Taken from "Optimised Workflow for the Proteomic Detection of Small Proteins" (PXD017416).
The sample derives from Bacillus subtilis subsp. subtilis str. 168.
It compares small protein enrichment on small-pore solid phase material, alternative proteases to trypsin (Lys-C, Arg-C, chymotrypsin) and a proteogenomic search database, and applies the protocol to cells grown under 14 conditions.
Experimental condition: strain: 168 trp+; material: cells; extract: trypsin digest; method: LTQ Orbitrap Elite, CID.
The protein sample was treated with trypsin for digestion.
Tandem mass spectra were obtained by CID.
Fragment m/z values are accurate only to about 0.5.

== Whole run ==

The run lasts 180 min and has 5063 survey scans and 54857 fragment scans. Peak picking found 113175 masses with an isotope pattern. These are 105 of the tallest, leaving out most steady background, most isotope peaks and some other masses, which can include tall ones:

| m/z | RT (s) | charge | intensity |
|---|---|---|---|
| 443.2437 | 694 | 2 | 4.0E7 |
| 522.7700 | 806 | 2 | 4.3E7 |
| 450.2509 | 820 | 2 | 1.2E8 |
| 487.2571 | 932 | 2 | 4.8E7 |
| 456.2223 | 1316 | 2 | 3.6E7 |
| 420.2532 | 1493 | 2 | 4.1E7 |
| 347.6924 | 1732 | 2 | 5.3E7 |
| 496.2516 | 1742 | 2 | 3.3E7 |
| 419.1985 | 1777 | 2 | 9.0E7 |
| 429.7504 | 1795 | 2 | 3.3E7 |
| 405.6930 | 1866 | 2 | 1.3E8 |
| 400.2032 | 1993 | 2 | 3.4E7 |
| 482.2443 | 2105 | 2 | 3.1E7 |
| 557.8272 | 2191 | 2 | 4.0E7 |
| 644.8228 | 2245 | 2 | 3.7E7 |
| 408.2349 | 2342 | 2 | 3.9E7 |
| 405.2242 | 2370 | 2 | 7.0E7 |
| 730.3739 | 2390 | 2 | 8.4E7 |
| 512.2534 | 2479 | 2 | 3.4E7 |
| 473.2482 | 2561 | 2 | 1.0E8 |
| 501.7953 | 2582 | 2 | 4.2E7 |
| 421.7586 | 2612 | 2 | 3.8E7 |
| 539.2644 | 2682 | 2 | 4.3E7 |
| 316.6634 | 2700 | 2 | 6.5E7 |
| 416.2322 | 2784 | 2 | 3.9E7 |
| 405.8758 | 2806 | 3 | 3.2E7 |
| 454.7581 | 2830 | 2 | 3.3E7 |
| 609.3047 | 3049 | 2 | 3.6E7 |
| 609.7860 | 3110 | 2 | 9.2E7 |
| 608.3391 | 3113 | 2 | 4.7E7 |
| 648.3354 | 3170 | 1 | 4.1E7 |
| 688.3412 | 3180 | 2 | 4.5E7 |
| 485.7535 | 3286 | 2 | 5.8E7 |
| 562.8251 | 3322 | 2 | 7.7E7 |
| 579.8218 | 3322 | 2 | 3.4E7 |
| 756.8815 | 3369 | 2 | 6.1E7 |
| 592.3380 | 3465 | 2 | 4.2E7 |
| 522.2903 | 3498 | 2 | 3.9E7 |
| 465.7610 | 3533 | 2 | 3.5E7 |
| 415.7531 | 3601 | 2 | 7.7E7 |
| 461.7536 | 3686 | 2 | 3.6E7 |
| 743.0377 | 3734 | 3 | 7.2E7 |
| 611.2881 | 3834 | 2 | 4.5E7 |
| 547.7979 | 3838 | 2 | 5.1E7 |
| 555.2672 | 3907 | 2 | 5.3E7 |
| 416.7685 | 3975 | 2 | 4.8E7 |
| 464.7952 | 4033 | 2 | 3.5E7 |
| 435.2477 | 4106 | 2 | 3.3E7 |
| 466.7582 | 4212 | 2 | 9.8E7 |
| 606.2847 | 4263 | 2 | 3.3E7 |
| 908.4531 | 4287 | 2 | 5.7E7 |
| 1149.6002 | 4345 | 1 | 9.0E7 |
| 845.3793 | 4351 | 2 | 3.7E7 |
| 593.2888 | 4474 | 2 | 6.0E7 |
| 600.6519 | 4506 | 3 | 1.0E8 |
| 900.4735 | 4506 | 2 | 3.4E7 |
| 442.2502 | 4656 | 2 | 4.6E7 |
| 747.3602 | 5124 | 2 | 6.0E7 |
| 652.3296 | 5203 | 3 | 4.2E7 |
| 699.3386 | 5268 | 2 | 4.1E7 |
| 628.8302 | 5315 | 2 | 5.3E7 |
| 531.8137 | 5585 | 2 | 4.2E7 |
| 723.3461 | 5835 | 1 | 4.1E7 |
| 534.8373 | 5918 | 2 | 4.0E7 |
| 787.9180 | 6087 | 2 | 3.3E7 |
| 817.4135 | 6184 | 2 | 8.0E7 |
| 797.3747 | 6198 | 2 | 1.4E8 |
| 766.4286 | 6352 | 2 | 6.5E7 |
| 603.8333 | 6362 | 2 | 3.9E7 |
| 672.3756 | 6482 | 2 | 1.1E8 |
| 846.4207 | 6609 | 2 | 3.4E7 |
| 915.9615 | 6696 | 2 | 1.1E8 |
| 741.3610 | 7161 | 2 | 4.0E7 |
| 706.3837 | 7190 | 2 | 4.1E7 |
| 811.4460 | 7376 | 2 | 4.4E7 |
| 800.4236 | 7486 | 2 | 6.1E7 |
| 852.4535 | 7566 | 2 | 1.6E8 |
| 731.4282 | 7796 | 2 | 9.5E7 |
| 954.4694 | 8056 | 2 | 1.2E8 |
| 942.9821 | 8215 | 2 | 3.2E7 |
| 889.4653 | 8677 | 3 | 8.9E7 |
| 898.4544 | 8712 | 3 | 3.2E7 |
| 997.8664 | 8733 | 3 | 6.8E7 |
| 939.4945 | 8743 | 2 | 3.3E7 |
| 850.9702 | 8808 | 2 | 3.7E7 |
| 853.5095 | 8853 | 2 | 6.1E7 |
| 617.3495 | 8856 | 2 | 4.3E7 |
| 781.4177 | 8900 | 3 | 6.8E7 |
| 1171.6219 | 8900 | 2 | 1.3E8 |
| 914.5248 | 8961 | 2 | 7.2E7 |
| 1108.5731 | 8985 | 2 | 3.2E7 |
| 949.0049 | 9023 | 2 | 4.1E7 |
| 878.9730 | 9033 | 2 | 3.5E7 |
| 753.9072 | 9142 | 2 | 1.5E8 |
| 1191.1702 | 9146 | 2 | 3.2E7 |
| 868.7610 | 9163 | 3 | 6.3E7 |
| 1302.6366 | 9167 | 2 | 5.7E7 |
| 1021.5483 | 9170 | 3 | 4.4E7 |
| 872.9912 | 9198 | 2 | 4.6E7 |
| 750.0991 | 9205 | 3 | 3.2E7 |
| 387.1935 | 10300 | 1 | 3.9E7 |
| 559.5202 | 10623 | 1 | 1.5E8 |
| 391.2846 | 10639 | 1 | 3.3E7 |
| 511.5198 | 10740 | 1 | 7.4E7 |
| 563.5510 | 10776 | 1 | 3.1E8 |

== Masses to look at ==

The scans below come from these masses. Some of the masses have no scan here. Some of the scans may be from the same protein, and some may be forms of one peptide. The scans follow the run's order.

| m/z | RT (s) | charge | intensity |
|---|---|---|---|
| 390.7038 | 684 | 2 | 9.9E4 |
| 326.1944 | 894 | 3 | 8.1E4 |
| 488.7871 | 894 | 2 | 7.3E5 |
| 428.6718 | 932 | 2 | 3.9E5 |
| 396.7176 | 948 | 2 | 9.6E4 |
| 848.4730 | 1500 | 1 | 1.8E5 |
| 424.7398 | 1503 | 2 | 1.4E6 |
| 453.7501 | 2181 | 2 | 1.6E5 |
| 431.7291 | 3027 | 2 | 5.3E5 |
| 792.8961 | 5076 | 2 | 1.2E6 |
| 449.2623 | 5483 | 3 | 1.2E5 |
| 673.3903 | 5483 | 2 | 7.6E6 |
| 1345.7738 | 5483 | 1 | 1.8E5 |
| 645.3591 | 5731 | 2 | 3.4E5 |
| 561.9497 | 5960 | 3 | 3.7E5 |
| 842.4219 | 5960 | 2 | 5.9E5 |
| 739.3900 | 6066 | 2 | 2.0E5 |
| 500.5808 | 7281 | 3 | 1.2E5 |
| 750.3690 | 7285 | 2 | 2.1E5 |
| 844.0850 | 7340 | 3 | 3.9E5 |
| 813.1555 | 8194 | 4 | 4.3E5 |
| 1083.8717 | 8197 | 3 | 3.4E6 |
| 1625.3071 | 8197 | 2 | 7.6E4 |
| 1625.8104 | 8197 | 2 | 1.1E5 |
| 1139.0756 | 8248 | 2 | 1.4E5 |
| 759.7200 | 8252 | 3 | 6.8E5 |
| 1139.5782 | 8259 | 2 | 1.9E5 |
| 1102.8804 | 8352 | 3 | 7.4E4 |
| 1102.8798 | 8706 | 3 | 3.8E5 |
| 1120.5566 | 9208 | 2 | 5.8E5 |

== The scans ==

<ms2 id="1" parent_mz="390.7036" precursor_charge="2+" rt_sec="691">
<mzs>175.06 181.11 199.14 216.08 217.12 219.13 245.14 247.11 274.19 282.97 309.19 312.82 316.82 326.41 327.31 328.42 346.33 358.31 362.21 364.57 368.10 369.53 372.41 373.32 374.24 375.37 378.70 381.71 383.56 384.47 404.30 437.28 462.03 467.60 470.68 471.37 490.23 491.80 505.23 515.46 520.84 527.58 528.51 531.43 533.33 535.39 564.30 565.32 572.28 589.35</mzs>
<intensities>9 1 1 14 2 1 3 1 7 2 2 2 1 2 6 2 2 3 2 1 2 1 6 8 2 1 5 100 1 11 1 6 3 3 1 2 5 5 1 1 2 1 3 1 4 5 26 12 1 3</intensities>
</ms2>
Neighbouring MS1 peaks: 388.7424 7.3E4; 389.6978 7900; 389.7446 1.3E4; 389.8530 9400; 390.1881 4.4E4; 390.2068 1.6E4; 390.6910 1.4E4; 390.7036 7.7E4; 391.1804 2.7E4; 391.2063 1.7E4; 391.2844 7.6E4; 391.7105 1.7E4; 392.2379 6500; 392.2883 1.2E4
Candidate peptides: unassigned

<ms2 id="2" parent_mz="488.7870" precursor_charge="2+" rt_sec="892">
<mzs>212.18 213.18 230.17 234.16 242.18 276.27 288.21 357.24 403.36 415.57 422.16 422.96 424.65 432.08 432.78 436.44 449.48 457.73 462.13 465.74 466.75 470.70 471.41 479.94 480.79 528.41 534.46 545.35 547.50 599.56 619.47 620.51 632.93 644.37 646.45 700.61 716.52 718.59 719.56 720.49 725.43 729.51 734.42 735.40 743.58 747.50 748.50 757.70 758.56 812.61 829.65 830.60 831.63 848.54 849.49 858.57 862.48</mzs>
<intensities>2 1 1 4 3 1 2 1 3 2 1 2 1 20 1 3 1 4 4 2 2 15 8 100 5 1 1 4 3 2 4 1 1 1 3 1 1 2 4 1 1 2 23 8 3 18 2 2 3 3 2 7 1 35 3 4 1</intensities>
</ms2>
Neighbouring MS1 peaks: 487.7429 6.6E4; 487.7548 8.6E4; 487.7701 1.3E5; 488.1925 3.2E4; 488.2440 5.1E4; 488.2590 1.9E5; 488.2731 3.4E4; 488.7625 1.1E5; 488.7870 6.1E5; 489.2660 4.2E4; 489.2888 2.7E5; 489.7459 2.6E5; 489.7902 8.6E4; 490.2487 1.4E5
Candidate peptides:
* KTTVDVVSK [99%]
Fragment matches: 234.16 (y2), 432.08 (y4), 547.50 (y5), 646.45 (y6), 747.50 (y7), 848.54 (y8), 545.35 (b5), 743.58 (b7), 729.51 (y7-H2O), 212.18 (b2-H2O), 812.61 (b8-H2O), 479.94 (precursor-H2O 2+), 748.50 (y7 isotope), 849.49 (y8 isotope)

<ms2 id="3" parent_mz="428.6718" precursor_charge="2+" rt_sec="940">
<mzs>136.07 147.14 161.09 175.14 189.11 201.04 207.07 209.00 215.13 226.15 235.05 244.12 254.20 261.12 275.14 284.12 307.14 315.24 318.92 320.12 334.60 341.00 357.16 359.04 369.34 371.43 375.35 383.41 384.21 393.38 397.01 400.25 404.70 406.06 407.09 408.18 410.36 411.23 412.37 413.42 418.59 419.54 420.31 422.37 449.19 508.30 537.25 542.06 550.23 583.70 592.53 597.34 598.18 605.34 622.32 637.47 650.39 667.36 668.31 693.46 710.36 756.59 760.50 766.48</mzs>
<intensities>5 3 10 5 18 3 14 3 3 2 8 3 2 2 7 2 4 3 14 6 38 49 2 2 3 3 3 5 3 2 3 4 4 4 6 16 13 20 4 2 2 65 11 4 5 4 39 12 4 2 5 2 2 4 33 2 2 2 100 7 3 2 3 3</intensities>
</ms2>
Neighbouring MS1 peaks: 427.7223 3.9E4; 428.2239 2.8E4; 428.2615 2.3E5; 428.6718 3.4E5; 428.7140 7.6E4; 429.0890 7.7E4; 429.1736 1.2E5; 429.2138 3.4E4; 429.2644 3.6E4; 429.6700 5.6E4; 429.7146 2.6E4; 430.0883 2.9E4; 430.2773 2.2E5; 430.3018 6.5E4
Candidate peptides:
* GMMETC(cam)K [99%]
Fragment matches: 147.14 (y1), 307.14 (y2), 408.18 (y3), 537.25 (y4), 668.31 (y5), 334.60 (y5 2+), 189.11 (b2), 449.19 (b4), 550.23 (b5), 710.36 (b6), 161.09 (a2), 419.54 (precursor-H2O 2+)

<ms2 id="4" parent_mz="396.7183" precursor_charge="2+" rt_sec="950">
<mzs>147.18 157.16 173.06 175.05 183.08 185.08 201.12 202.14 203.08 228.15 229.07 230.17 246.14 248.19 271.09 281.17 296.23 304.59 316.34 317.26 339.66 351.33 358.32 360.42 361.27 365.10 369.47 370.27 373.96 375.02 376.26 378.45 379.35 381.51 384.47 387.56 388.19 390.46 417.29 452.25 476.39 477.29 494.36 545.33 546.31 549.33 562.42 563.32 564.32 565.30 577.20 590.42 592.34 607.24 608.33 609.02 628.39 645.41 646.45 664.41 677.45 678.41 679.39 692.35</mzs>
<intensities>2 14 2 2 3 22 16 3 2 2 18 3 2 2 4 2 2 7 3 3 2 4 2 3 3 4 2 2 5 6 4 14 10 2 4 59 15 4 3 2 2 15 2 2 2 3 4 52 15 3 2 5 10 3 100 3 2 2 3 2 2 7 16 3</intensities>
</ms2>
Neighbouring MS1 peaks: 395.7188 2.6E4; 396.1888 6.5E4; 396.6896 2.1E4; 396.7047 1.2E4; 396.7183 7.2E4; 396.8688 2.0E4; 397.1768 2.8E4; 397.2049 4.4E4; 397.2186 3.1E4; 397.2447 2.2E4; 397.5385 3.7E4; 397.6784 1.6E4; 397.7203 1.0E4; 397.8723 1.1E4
Candidate peptides:
* LAMTQTK [99%]
Fragment matches: 147.18 (y1), 248.19 (y2), 376.26 (y3), 477.29 (y4), 608.33 (y5), 679.39 (y6), 185.08 (b2), 417.29 (b4), 545.33 (b5), 646.45 (b6), 157.16 (a2), 387.56 (precursor-H2O 2+)

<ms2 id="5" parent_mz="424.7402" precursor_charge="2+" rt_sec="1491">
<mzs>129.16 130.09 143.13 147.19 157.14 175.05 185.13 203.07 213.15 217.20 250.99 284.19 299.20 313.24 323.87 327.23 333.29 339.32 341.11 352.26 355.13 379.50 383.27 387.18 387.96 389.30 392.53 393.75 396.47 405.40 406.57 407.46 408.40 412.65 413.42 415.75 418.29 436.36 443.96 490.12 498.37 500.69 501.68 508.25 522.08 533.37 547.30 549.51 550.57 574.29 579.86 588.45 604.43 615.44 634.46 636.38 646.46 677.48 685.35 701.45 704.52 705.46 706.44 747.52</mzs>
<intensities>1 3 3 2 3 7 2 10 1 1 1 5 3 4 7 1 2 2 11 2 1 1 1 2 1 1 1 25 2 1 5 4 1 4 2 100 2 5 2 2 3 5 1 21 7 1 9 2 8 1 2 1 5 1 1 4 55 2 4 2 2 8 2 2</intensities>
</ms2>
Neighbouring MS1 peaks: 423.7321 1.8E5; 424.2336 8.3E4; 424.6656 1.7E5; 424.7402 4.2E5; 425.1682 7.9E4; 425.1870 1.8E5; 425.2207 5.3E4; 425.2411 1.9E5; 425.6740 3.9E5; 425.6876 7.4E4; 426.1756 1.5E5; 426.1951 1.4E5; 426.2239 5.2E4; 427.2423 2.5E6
Candidate peptides:
* TTVDVVSK [98%]
Fragment matches: 547.30 (y5), 646.46 (y6), 323.87 (y6 2+), 203.07 (b2), 130.09 (y1-NH3), 185.13 (b2-H2O), 284.19 (b3-H2O), 498.37 (b5-H2O), 175.05 (a2), 415.75 (precursor-H2O 2+)

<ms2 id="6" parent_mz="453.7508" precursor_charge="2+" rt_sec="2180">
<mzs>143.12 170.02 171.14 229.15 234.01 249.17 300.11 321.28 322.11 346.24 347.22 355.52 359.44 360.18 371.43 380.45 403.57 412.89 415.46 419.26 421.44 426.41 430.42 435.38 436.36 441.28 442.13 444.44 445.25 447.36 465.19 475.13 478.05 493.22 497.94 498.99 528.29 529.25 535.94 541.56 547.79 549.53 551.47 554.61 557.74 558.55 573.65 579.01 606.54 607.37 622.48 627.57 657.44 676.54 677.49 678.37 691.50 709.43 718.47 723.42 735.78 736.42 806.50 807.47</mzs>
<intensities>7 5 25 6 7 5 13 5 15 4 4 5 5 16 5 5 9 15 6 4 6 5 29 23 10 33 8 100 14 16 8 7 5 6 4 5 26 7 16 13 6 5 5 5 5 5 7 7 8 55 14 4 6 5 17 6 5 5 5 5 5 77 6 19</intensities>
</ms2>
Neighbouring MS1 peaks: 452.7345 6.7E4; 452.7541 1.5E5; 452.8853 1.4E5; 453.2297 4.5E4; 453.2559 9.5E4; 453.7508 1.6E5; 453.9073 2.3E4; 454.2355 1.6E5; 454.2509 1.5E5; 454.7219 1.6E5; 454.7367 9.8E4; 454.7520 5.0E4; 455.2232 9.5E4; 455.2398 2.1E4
Candidate peptides:
* VAEPYLSK [75%]
Fragment matches: 347.22 (y3), 607.37 (y5), 736.42 (y6), 807.47 (y7), 171.14 (b2), 300.11 (b3), 718.47 (y6-H2O), 143.12 (a2), 444.44 (precursor-H2O 2+)

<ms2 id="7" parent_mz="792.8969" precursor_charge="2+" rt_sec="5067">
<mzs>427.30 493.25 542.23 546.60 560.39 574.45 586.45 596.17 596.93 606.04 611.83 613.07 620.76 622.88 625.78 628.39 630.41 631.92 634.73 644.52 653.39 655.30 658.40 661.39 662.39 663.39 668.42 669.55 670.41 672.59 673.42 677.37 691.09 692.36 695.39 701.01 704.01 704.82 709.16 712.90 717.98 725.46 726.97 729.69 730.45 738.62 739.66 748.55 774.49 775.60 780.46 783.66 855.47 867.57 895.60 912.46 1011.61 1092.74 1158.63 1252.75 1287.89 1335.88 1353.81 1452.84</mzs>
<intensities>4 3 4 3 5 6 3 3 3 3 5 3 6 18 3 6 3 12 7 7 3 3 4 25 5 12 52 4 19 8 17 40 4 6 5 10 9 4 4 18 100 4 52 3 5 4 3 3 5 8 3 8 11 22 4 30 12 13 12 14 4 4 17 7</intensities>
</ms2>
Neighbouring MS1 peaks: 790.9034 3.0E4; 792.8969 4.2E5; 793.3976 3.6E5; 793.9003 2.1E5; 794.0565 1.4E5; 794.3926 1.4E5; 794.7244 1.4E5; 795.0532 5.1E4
Candidate peptides:
* IALEFVGHPQC(cam)TVN [99%]
Fragment matches: 493.25 (y4), 855.47 (y7), 912.46 (y8), 1011.61 (y9), 1158.63 (y10), 644.52 (y11 2+), 701.01 (y12 2+), 427.30 (b4), 574.45 (b5), 673.42 (b6), 730.45 (b7), 867.57 (b8), 1092.74 (b10), 1252.75 (b11), 1353.81 (b12), 677.37 (b12 2+), 1452.84 (b13), 726.97 (b13 2+), 895.60 (y8-NH3), 1335.88 (b12-H2O), 668.42 (b12-H2O 2+), 717.98 (b13-H2O 2+ or y6)

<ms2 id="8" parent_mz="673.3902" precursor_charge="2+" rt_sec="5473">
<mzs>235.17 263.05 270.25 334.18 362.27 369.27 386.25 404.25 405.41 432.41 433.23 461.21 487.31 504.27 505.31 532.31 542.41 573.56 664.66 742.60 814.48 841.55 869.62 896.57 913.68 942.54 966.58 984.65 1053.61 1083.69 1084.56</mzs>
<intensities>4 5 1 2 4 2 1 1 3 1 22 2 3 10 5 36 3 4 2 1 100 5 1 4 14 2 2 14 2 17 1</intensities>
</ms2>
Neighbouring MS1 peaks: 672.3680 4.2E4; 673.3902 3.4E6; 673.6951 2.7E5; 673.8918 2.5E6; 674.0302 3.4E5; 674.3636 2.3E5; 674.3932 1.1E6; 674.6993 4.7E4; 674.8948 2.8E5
Candidate peptides:
* YVVAVPLVTEQK [99%]
Fragment matches: 404.25 (y3), 505.31 (y4), 814.48 (y7), 913.68 (y8), 984.65 (y9), 1083.69 (y10), 542.41 (y10 2+), 263.05 (b2), 362.27 (b3), 433.23 (b4), 532.31 (b5), 841.55 (b8), 942.54 (b9), 386.25 (y3-H2O), 487.31 (y4-H2O), 896.57 (y8-NH3), 966.58 (y9-H2O), 1053.61 (b10-H2O), 235.17 (a2), 334.18 (a3), 405.41 (a4), 504.27 (a5), 1084.56 (y10 isotope)

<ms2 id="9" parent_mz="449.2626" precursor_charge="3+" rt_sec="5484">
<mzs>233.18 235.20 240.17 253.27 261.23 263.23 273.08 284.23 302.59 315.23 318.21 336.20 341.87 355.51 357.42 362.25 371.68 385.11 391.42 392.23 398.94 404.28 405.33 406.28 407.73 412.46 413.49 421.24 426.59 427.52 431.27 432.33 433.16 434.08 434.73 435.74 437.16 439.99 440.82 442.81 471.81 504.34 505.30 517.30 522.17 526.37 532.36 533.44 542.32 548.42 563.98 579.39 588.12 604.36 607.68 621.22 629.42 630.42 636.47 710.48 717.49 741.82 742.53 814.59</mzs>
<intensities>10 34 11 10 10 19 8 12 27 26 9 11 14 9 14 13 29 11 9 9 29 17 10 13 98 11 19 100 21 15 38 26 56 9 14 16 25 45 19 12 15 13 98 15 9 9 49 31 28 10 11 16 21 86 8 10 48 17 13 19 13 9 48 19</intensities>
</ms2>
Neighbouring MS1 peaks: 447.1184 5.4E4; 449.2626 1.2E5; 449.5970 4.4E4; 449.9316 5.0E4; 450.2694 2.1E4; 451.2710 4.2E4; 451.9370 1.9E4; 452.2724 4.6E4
The same neutral mass as scan 8, in a different charge state and at about the same time. The peaks in common include that scan's b2, b3, b4, b5, y3, y4, y7 and y10 2+.
Candidate peptides:
* YVVAVPLVTEQK [99%]
Fragment matches: 404.28 (y3), 505.30 (y4), 604.36 (y5), 717.49 (y6), 814.59 (y7), 407.73 (y7 2+), 542.32 (y10 2+), 263.23 (b2), 362.25 (b3), 433.16 (b4), 532.36 (b5), 629.42 (b6), 315.23 (b6 2+), 742.53 (b7), 421.24 (b8 2+), 471.81 (b9 2+), 235.20 (a2), 434.08 (b4 isotope), 630.42 (b6 isotope)

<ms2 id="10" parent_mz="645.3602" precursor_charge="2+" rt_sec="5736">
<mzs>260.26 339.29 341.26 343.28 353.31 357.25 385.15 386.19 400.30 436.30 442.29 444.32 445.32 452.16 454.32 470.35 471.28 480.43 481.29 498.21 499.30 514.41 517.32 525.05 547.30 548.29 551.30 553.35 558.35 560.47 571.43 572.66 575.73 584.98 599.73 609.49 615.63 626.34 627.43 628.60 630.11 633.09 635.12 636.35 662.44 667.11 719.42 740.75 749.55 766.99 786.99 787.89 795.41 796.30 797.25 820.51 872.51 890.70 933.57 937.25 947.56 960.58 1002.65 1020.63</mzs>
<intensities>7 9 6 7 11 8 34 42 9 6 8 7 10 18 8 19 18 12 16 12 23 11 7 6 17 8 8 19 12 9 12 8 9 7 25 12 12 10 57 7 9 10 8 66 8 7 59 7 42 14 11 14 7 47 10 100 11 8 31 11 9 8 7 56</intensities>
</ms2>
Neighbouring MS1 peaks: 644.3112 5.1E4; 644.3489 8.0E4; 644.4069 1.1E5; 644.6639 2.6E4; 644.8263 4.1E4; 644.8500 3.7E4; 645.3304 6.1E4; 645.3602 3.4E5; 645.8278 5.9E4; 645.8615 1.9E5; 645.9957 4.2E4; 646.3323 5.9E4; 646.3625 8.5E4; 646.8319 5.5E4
Candidate peptides:
* LGVSLTGDFGPVK [99%]
Fragment matches: 343.28 (y3), 400.30 (y4), 547.30 (y5), 662.44 (y6), 719.42 (y7), 820.51 (y8), 933.57 (y9), 1020.63 (y10), 560.47 (y11 2+), 357.25 (b4), 470.35 (b5), 571.43 (b6), 890.70 (b9), 947.56 (b10), 1002.65 (y10-H2O), 339.29 (b4-H2O), 553.35 (b6-H2O), 872.51 (b9-H2O), 442.29 (a5), 636.35 (precursor-H2O 2+), 548.29 (y5 isotope)

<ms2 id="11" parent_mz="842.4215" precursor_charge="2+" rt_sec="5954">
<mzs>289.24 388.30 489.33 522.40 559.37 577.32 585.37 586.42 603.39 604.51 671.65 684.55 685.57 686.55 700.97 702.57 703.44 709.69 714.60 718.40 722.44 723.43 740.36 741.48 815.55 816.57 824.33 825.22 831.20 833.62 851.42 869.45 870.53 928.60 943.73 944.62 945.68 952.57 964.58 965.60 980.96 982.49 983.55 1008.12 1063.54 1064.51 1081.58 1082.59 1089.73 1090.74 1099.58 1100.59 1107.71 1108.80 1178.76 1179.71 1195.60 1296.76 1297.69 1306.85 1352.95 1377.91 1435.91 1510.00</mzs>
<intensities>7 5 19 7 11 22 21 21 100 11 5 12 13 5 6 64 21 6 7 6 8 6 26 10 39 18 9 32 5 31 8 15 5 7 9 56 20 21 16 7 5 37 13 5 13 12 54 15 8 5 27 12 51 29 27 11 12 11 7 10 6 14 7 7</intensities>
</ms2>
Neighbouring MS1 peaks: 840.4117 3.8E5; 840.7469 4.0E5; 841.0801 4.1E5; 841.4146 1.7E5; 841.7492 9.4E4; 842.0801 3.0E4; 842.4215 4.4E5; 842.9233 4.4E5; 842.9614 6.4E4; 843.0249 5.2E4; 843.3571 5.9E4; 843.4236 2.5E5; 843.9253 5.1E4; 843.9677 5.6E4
Candidate peptides:
* TFEQAYEIVNTVNR [99%]
Fragment matches: 289.24 (y2), 388.30 (y3), 489.33 (y4), 603.39 (y5), 702.57 (y6), 815.55 (y7), 944.62 (y8), 1107.71 (y9), 1178.76 (y10), 1306.85 (y11), 1435.91 (y12), 718.40 (y12 2+), 577.32 (b5), 740.36 (b6), 869.45 (b7), 982.49 (b8), 1081.58 (b9), 1195.60 (b10), 1296.76 (b11), 585.37 (y5-H2O), 1089.73 (y9-H2O), 559.37 (b5-H2O), 722.44 (b6-H2O), 851.42 (b7-H2O), 964.58 (b8-H2O), 1063.54 (b9-H2O), 833.62 (precursor-H2O 2+), 604.51 (y5 isotope), 703.44 (y6 isotope), 741.48 (b6 isotope), 816.57 (y7 isotope), 870.53 (b7 isotope), 945.68 (y8 isotope), 983.55 (b8 isotope), 1082.59 (b9 isotope), 1090.74 (y9-H2O isotope), 1108.80 (y9 isotope), 1179.71 (y10 isotope), 1297.69 (b11 isotope)

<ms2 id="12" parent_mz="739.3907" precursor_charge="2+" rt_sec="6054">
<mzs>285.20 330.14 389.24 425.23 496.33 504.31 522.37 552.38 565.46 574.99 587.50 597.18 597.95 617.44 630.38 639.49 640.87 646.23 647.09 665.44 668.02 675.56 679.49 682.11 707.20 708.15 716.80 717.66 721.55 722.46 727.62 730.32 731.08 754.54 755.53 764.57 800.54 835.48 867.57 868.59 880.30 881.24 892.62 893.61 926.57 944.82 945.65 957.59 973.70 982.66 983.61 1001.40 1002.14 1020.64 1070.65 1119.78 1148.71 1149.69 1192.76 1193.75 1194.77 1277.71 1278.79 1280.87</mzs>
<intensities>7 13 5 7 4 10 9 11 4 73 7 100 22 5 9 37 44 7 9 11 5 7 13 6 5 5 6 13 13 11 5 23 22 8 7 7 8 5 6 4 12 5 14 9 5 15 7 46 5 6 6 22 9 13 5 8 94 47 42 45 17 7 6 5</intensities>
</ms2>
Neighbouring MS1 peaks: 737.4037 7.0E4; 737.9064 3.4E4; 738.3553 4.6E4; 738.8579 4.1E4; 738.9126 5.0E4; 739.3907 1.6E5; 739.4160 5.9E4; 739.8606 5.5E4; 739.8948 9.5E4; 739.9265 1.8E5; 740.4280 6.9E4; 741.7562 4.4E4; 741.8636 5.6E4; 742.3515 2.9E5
Candidate peptides:
* SLEPSAEVLYELK [98%]
Fragment matches: 389.24 (y3), 552.38 (y4), 665.44 (y5), 764.57 (y6), 1148.71 (y10), 574.99 (y10 2+), 1277.71 (y11), 639.49 (y11 2+), 330.14 (b3), 926.57 (b9), 630.38 (y11-H2O 2+), 496.33 (b5-H2O), 730.32 (precursor-H2O 2+), 1149.69 (y10 isotope), 1278.79 (y11 isotope)

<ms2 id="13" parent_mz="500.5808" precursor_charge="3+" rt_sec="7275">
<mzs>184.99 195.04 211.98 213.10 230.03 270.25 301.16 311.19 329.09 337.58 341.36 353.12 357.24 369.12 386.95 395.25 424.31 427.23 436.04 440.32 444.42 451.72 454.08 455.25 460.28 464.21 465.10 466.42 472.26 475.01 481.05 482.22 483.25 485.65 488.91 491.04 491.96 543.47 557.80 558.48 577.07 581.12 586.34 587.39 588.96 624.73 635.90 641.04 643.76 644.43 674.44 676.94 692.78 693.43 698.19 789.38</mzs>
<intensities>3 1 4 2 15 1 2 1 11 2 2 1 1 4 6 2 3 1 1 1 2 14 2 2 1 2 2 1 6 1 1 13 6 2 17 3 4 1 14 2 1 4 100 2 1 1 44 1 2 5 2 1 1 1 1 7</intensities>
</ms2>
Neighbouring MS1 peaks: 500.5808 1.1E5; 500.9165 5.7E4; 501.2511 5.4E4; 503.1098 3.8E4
Candidate peptides:
* DNVGLVLDSFHFH [99%]
Fragment matches: 674.44 (y5), 789.38 (y6), 395.25 (y6 2+), 451.72 (y7 2+), 557.80 (y9 2+), 586.34 (y10 2+), 635.90 (y11 2+), 424.31 (y11 3+), 230.03 (b2), 329.09 (b3), 211.98 (b2-H2O), 369.12 (b4-NH3), 482.22 (b5-NH3), 483.25 (b5-NH3 isotope)

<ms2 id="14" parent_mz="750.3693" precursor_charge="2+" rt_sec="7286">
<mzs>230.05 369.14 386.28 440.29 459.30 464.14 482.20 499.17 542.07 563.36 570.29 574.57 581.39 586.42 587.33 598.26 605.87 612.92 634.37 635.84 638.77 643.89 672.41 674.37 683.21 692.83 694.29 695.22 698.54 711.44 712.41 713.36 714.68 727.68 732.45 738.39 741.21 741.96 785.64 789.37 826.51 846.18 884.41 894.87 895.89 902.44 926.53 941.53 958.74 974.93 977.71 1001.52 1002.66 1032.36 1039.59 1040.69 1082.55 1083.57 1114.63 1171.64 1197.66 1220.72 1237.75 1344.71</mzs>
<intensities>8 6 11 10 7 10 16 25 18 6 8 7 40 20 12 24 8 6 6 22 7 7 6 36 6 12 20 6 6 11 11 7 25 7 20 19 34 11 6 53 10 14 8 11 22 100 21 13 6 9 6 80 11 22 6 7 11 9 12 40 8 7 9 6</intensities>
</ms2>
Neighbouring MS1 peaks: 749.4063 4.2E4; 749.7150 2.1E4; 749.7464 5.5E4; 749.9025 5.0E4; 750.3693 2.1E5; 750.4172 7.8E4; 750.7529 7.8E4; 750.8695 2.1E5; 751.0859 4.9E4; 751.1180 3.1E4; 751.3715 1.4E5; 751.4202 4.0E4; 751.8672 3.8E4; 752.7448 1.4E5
The same neutral mass as scan 13, in a different charge state and at about the same time. Shared peaks include scan 13's b2, y5, y6, y10 2+ and y11 2+.
Candidate peptides:
* DNVGLVLDSFHFH [99%]
Fragment matches: 440.29 (y3), 587.33 (y4), 674.37 (y5), 789.37 (y6), 902.44 (y7), 1001.52 (y8), 1114.63 (y9), 1171.64 (y10), 586.42 (y10 2+), 635.84 (y11 2+), 692.83 (y12 2+), 230.05 (b2), 386.28 (b4), 499.17 (b5), 598.26 (b6), 711.44 (b7), 826.51 (b8), 1197.66 (b11), 1344.71 (b12), 884.41 (y7-H2O), 369.14 (b4-NH3), 482.20 (b5-NH3), 581.39 (b6-NH3), 741.21 (precursor-H2O 2+), 1002.66 (y8 isotope)

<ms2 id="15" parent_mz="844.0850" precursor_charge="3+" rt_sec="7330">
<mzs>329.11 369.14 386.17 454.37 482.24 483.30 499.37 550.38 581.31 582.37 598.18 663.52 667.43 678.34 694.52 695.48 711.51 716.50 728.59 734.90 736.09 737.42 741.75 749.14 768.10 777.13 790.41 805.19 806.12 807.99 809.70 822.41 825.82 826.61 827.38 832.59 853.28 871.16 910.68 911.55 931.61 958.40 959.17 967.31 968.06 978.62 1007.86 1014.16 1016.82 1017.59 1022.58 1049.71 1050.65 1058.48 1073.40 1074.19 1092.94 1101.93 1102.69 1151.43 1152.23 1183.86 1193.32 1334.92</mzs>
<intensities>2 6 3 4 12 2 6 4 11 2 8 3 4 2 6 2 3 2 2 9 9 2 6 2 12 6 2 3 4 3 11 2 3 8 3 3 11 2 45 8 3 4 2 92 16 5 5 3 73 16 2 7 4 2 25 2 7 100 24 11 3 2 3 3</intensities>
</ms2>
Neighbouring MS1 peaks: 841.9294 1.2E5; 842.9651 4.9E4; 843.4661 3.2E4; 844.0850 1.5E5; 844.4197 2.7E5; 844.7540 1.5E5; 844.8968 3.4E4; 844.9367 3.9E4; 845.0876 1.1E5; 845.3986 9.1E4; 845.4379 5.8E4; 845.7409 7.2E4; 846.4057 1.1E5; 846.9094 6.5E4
Against scan 14, this peptide measures about 1030.51 Da heavier. Recurring here: scan 14's b4, b5, b6, b7 and b8. Moved by the same mass, divided by the ion's charge: that scan's y10 2+ to 1101.93 (y20 2+ here), y11 2+ to 1151.43 (y21 2+ here).
Candidate peptides:
* DNVGLVLDSFHFHAMGSNIESLK [99%]
Fragment matches: 790.41 (y7), 978.62 (y9), 1049.71 (y10), 667.43 (y12 2+), 736.09 (y13 2+), 809.70 (y14 2+), 853.28 (y15 2+), 910.68 (y16 2+), 967.31 (y17 2+), 1016.82 (y18 2+), 1073.40 (y19 2+), 1101.93 (y20 2+), 734.90 (y20 3+), 1151.43 (y21 2+), 329.11 (b3), 386.17 (b4), 499.37 (b5), 598.18 (b6), 711.51 (b7), 826.61 (b8), 777.13 (b14 2+), 871.16 (b16 2+), 482.24 (b5-NH3), 694.52 (b7-NH3), 581.31 (b6-NH3 or b16 3+), 768.10 (b14-H2O 2+ or y21 3+), 483.30 (b5-NH3 isotope), 695.48 (b7-NH3 isotope), 1050.65 (y10 isotope)

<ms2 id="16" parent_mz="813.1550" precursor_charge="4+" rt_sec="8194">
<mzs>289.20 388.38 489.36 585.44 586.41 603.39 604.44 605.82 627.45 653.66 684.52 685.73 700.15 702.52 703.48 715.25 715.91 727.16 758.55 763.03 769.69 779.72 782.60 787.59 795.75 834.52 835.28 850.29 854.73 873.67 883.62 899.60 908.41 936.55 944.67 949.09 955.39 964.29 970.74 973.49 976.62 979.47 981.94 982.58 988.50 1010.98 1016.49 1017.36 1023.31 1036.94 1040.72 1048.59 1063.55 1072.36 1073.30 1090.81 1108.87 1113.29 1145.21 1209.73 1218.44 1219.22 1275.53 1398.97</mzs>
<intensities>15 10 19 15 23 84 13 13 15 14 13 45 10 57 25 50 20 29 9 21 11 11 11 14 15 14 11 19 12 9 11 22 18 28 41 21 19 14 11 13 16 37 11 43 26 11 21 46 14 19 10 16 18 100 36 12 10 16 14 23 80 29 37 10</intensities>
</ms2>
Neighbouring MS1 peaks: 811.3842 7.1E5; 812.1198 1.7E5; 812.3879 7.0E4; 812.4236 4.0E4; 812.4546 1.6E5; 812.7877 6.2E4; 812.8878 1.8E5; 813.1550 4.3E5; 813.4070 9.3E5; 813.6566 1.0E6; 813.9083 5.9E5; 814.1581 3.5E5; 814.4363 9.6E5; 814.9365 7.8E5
Relative to scan 11, this peptide measures about 1565.76 Da heavier. Shared peaks include that scan's y2, y3, y4, y5, y6 and y8.
Candidate peptides:
* IALEFVGHPQC(cam)TVNTFEQAYEIVNTVNR [99%]
Fragment matches: 289.20 (y2), 388.38 (y3), 489.36 (y4), 603.39 (y5), 702.52 (y6), 944.67 (y8), 949.09 (y16 2+), 727.16 (b13 2+), 834.52 (b15 2+), 908.41 (b16 2+), 1036.94 (b18 2+), 1072.36 (b19 2+), 1218.44 (b21 2+), 585.44 (y5-H2O), 586.41 (y5-NH3), 684.52 (y6-H2O), 604.44 (y5 isotope), 703.48 (y6 isotope)

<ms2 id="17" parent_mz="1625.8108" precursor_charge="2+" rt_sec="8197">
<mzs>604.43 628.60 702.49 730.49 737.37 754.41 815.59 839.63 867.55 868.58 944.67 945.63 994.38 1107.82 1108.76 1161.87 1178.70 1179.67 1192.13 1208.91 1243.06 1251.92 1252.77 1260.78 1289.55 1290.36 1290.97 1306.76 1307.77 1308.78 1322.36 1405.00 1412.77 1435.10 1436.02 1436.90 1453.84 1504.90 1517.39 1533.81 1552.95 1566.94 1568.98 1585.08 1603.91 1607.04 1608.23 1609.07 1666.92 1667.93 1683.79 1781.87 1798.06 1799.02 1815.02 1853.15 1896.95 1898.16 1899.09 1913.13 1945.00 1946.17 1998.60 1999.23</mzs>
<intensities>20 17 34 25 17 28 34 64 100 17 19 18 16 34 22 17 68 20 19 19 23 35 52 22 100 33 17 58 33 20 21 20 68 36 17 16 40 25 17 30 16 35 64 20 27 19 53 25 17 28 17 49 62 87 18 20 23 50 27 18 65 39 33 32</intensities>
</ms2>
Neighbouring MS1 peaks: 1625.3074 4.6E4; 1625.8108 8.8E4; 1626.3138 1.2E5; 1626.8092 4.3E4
Candidate peptides:
* IALEFVGHPQC(cam)TVNTFEQAYEIVNTVNR isolated at M+1 [80%]
* IALEFVGHPQC(cam)TVN(deam)TFEQAYEIVNTVNR [10%]
* IALEFVGHPQ(deam)C(cam)TVNTFEQAYEIVNTVNR [5%]
The extra dalton could be deamidation or an isotope peak.
Fragment matches under the best match: 702.49 (y6), 815.59 (y7), 944.67 (y8), 1107.82 (y9), 1178.70 (y10), 1306.76 (y11), 1683.79 (y14), 1798.06 (y15), 1896.95 (y16), 1192.13 (y20 2+), 1260.78 (y21 2+), 1289.55 (y22 2+), 1568.98 (y27 2+), 730.49 (b7), 867.55 (b8), 1252.77 (b11), 1566.94 (b14), 1667.93 (b15), 1815.02 (b16), 1666.92 (y14-NH3), 839.63 (a8), 868.58 (b8 isotope), 1108.76 (y9 isotope), 1179.67 (y10 isotope), 1307.77 (y11 isotope)

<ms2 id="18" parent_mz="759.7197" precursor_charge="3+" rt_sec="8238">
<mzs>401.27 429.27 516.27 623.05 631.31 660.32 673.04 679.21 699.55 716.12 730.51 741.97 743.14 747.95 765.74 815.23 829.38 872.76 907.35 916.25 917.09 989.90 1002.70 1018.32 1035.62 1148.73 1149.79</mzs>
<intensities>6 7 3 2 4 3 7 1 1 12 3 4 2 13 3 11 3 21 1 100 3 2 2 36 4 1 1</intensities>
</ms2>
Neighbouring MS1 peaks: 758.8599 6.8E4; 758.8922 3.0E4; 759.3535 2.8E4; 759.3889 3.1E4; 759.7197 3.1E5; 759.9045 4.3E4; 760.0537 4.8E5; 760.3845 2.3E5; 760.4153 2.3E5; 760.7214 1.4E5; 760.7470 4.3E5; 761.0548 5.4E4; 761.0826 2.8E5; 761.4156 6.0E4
Candidate peptides:
* EIGFSDVVSVELFRPEYYK [99%]
Fragment matches: 699.55 (y5), 1002.70 (y7), 623.05 (y9 2+), 716.12 (y11 2+), 765.74 (y12 2+), 815.23 (y13 2+), 872.76 (y14 2+), 916.25 (y15 2+), 989.90 (y16 2+), 660.32 (y16 3+), 1018.32 (y17 2+), 429.27 (b4-H2O), 516.27 (b5-H2O), 631.31 (b6-H2O), 730.51 (b7-H2O)

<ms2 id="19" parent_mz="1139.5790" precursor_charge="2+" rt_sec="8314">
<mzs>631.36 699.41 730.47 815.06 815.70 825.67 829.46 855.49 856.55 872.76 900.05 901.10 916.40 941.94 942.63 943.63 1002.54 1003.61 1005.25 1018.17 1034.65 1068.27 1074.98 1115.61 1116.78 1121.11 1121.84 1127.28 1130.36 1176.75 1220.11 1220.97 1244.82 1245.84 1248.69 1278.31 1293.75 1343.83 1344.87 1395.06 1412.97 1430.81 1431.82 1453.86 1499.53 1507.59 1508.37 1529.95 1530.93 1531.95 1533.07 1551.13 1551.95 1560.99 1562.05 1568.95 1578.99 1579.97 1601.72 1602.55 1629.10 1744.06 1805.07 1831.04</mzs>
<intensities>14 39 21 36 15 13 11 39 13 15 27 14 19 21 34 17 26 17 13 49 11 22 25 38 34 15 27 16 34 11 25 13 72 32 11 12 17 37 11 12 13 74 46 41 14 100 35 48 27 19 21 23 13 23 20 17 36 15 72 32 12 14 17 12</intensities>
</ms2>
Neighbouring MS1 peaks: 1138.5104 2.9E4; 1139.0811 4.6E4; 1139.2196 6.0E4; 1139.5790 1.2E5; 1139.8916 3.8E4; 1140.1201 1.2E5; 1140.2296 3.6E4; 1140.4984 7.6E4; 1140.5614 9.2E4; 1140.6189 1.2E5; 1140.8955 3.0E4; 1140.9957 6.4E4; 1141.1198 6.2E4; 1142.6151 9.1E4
Candidate peptides:
* EIGFSDVVSVELFRPEYYK isolated at M+1 [99%]
Fragment matches: 699.41 (y5), 855.49 (y6), 1002.54 (y7), 1115.61 (y8), 1244.82 (y9), 1343.83 (y10), 1430.81 (y11), 1529.95 (y12), 1629.10 (y13), 815.06 (y13 2+), 1744.06 (y14), 872.76 (y14 2+), 1831.04 (y15), 1018.17 (y17 2+), 1578.99 (b14), 1805.07 (b16), 631.36 (b6-H2O), 730.47 (b7-H2O), 829.46 (b8-H2O), 1560.99 (b14-H2O), 916.40 (b9-H2O or y15 2+), 1130.36 (precursor-H2O 2+), 856.55 (y6 isotope), 1003.61 (y7 isotope), 1116.78 (y8 isotope), 1245.84 (y9 isotope), 1344.87 (y10 isotope), 1431.82 (y11 isotope), 1530.93 (y12 isotope), 1562.05 (b14-H2O isotope), 1579.97 (b14 isotope)

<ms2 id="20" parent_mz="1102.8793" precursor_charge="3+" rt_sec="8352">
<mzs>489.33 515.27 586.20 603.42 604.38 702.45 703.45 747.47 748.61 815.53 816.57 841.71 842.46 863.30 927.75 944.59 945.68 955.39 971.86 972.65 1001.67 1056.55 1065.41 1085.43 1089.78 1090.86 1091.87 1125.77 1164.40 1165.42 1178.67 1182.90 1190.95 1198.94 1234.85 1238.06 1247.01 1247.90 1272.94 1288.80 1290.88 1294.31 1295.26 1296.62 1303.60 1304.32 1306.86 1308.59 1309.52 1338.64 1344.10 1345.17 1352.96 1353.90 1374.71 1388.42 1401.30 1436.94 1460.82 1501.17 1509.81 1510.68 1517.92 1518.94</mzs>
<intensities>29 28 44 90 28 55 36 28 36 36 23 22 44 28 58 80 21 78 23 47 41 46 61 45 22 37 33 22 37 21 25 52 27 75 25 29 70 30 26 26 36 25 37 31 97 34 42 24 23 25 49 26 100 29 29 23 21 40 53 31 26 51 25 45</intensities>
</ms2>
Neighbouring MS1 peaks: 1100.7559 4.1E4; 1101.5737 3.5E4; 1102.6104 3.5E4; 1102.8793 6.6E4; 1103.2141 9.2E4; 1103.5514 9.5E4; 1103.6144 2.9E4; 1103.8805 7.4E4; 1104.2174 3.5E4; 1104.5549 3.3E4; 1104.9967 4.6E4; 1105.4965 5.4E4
Candidate peptides: no reliable match

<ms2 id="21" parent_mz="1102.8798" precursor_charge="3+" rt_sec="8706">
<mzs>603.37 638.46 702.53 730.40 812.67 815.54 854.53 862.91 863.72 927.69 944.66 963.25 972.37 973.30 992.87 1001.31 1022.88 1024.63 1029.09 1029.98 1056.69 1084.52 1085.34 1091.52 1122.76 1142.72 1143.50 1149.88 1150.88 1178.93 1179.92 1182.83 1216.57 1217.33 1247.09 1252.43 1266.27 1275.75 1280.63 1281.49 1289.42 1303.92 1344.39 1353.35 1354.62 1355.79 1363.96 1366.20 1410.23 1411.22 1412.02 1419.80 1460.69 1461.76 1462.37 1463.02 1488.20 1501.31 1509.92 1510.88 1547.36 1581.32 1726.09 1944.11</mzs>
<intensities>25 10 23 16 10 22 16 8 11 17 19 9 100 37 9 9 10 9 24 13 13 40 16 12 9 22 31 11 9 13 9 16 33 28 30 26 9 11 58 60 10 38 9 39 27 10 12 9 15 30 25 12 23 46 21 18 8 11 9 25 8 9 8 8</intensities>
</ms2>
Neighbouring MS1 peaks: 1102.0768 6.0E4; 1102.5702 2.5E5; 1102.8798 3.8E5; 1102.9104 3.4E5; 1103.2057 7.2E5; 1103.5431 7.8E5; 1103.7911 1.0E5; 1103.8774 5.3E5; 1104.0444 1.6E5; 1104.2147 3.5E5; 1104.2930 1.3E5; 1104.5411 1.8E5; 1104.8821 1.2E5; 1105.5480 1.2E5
Compared with scan 16, this peptide measures about 57.03 Da heavier. Recurring here: scan 16's y5, y6 and y8. Moved by the same mass, divided by the ion's charge: that scan's b15 2+ to 862.91.
Candidate peptides:
* (cam)-IALEFVGHPQC(cam)TVNTFEQAYEIVNTVNR [70%]
Fragment matches: 603.37 (y5), 702.53 (y6), 815.54 (y7), 944.66 (y8), 1178.93 (y10), 1143.50 (y19 2+), 1289.42 (y22 2+), 1022.88 (y26 3+), 730.40 (b6), 1149.88 (b10), 812.67 (b14 2+), 862.91 (b15 2+), 1001.31 (b17 2+), 1460.69 (b25 2+), 927.69 (b16-H2O 2+ or y8-NH3), 1509.92 (b13 or b26 2+), 1150.88 (b10 isotope), 1179.92 (y10 isotope)

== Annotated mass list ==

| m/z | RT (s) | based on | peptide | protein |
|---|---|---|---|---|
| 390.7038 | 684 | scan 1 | not assigned | - |
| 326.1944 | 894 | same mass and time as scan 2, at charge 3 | KTTVDVVSK | iolI |
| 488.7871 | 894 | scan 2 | KTTVDVVSK | iolI |
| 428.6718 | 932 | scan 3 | GMMETC(cam)K | iolI |
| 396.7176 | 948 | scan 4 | LAMTQTK | hemC |
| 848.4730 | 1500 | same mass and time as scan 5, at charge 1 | TTVDVVSK | iolI |
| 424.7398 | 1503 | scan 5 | TTVDVVSK | iolI |
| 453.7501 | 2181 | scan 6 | VAEPYLSK (uncertain) | sipT, if the peptide is right |
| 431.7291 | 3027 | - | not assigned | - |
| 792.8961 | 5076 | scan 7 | IALEFVGHPQC(cam)TVN | iolI |
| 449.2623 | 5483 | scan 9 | YVVAVPLVTEQK | iolI |
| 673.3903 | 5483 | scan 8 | YVVAVPLVTEQK | iolI |
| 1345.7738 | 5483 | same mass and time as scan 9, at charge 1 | YVVAVPLVTEQK | iolI |
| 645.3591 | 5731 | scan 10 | LGVSLTGDFGPVK | sipT |
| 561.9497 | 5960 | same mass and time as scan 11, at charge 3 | TFEQAYEIVNTVNR | iolI |
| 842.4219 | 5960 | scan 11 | TFEQAYEIVNTVNR | iolI |
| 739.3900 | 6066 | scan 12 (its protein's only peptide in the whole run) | SLEPSAEVLYELK | yaaL (rests on one peptide) |
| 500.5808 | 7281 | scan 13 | DNVGLVLDSFHFH | iolI |
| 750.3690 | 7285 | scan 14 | DNVGLVLDSFHFH | iolI |
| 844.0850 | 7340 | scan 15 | DNVGLVLDSFHFHAMGSNIESLK | iolI |
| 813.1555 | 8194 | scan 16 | IALEFVGHPQC(cam)TVNTFEQAYEIVNTVNR | iolI |
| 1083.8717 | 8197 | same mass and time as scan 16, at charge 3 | IALEFVGHPQC(cam)TVNTFEQAYEIVNTVNR | iolI |
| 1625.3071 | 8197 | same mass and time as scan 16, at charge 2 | IALEFVGHPQC(cam)TVNTFEQAYEIVNTVNR | iolI |
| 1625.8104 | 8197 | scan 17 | IALEFVGHPQC(cam)TVNTFEQAYEIVNTVNR isolated at M+1 (uncertain) | iolI |
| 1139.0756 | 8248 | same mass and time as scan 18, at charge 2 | EIGFSDVVSVELFRPEYYK | iolI |
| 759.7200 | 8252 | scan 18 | EIGFSDVVSVELFRPEYYK | iolI |
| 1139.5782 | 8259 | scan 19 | EIGFSDVVSVELFRPEYYK isolated at M+1 | iolI |
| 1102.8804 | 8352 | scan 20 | not assigned | - |
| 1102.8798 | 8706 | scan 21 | (cam)-IALEFVGHPQC(cam)TVNTFEQAYEIVNTVNR (uncertain) | iolI, if the peptide is right |
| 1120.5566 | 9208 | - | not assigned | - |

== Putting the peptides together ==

- Scans 2, 3, 5, 7, 8, 9, 11, 13, 14, 15, 16, 17, 18 and 19: 10 peptides of Inosose isomerase (iolI, P42419). These scans cover residues 88-94, 100-111, 139-189, 236-254 and 266-274 of its 278 residues. Scan 21 may belong here too.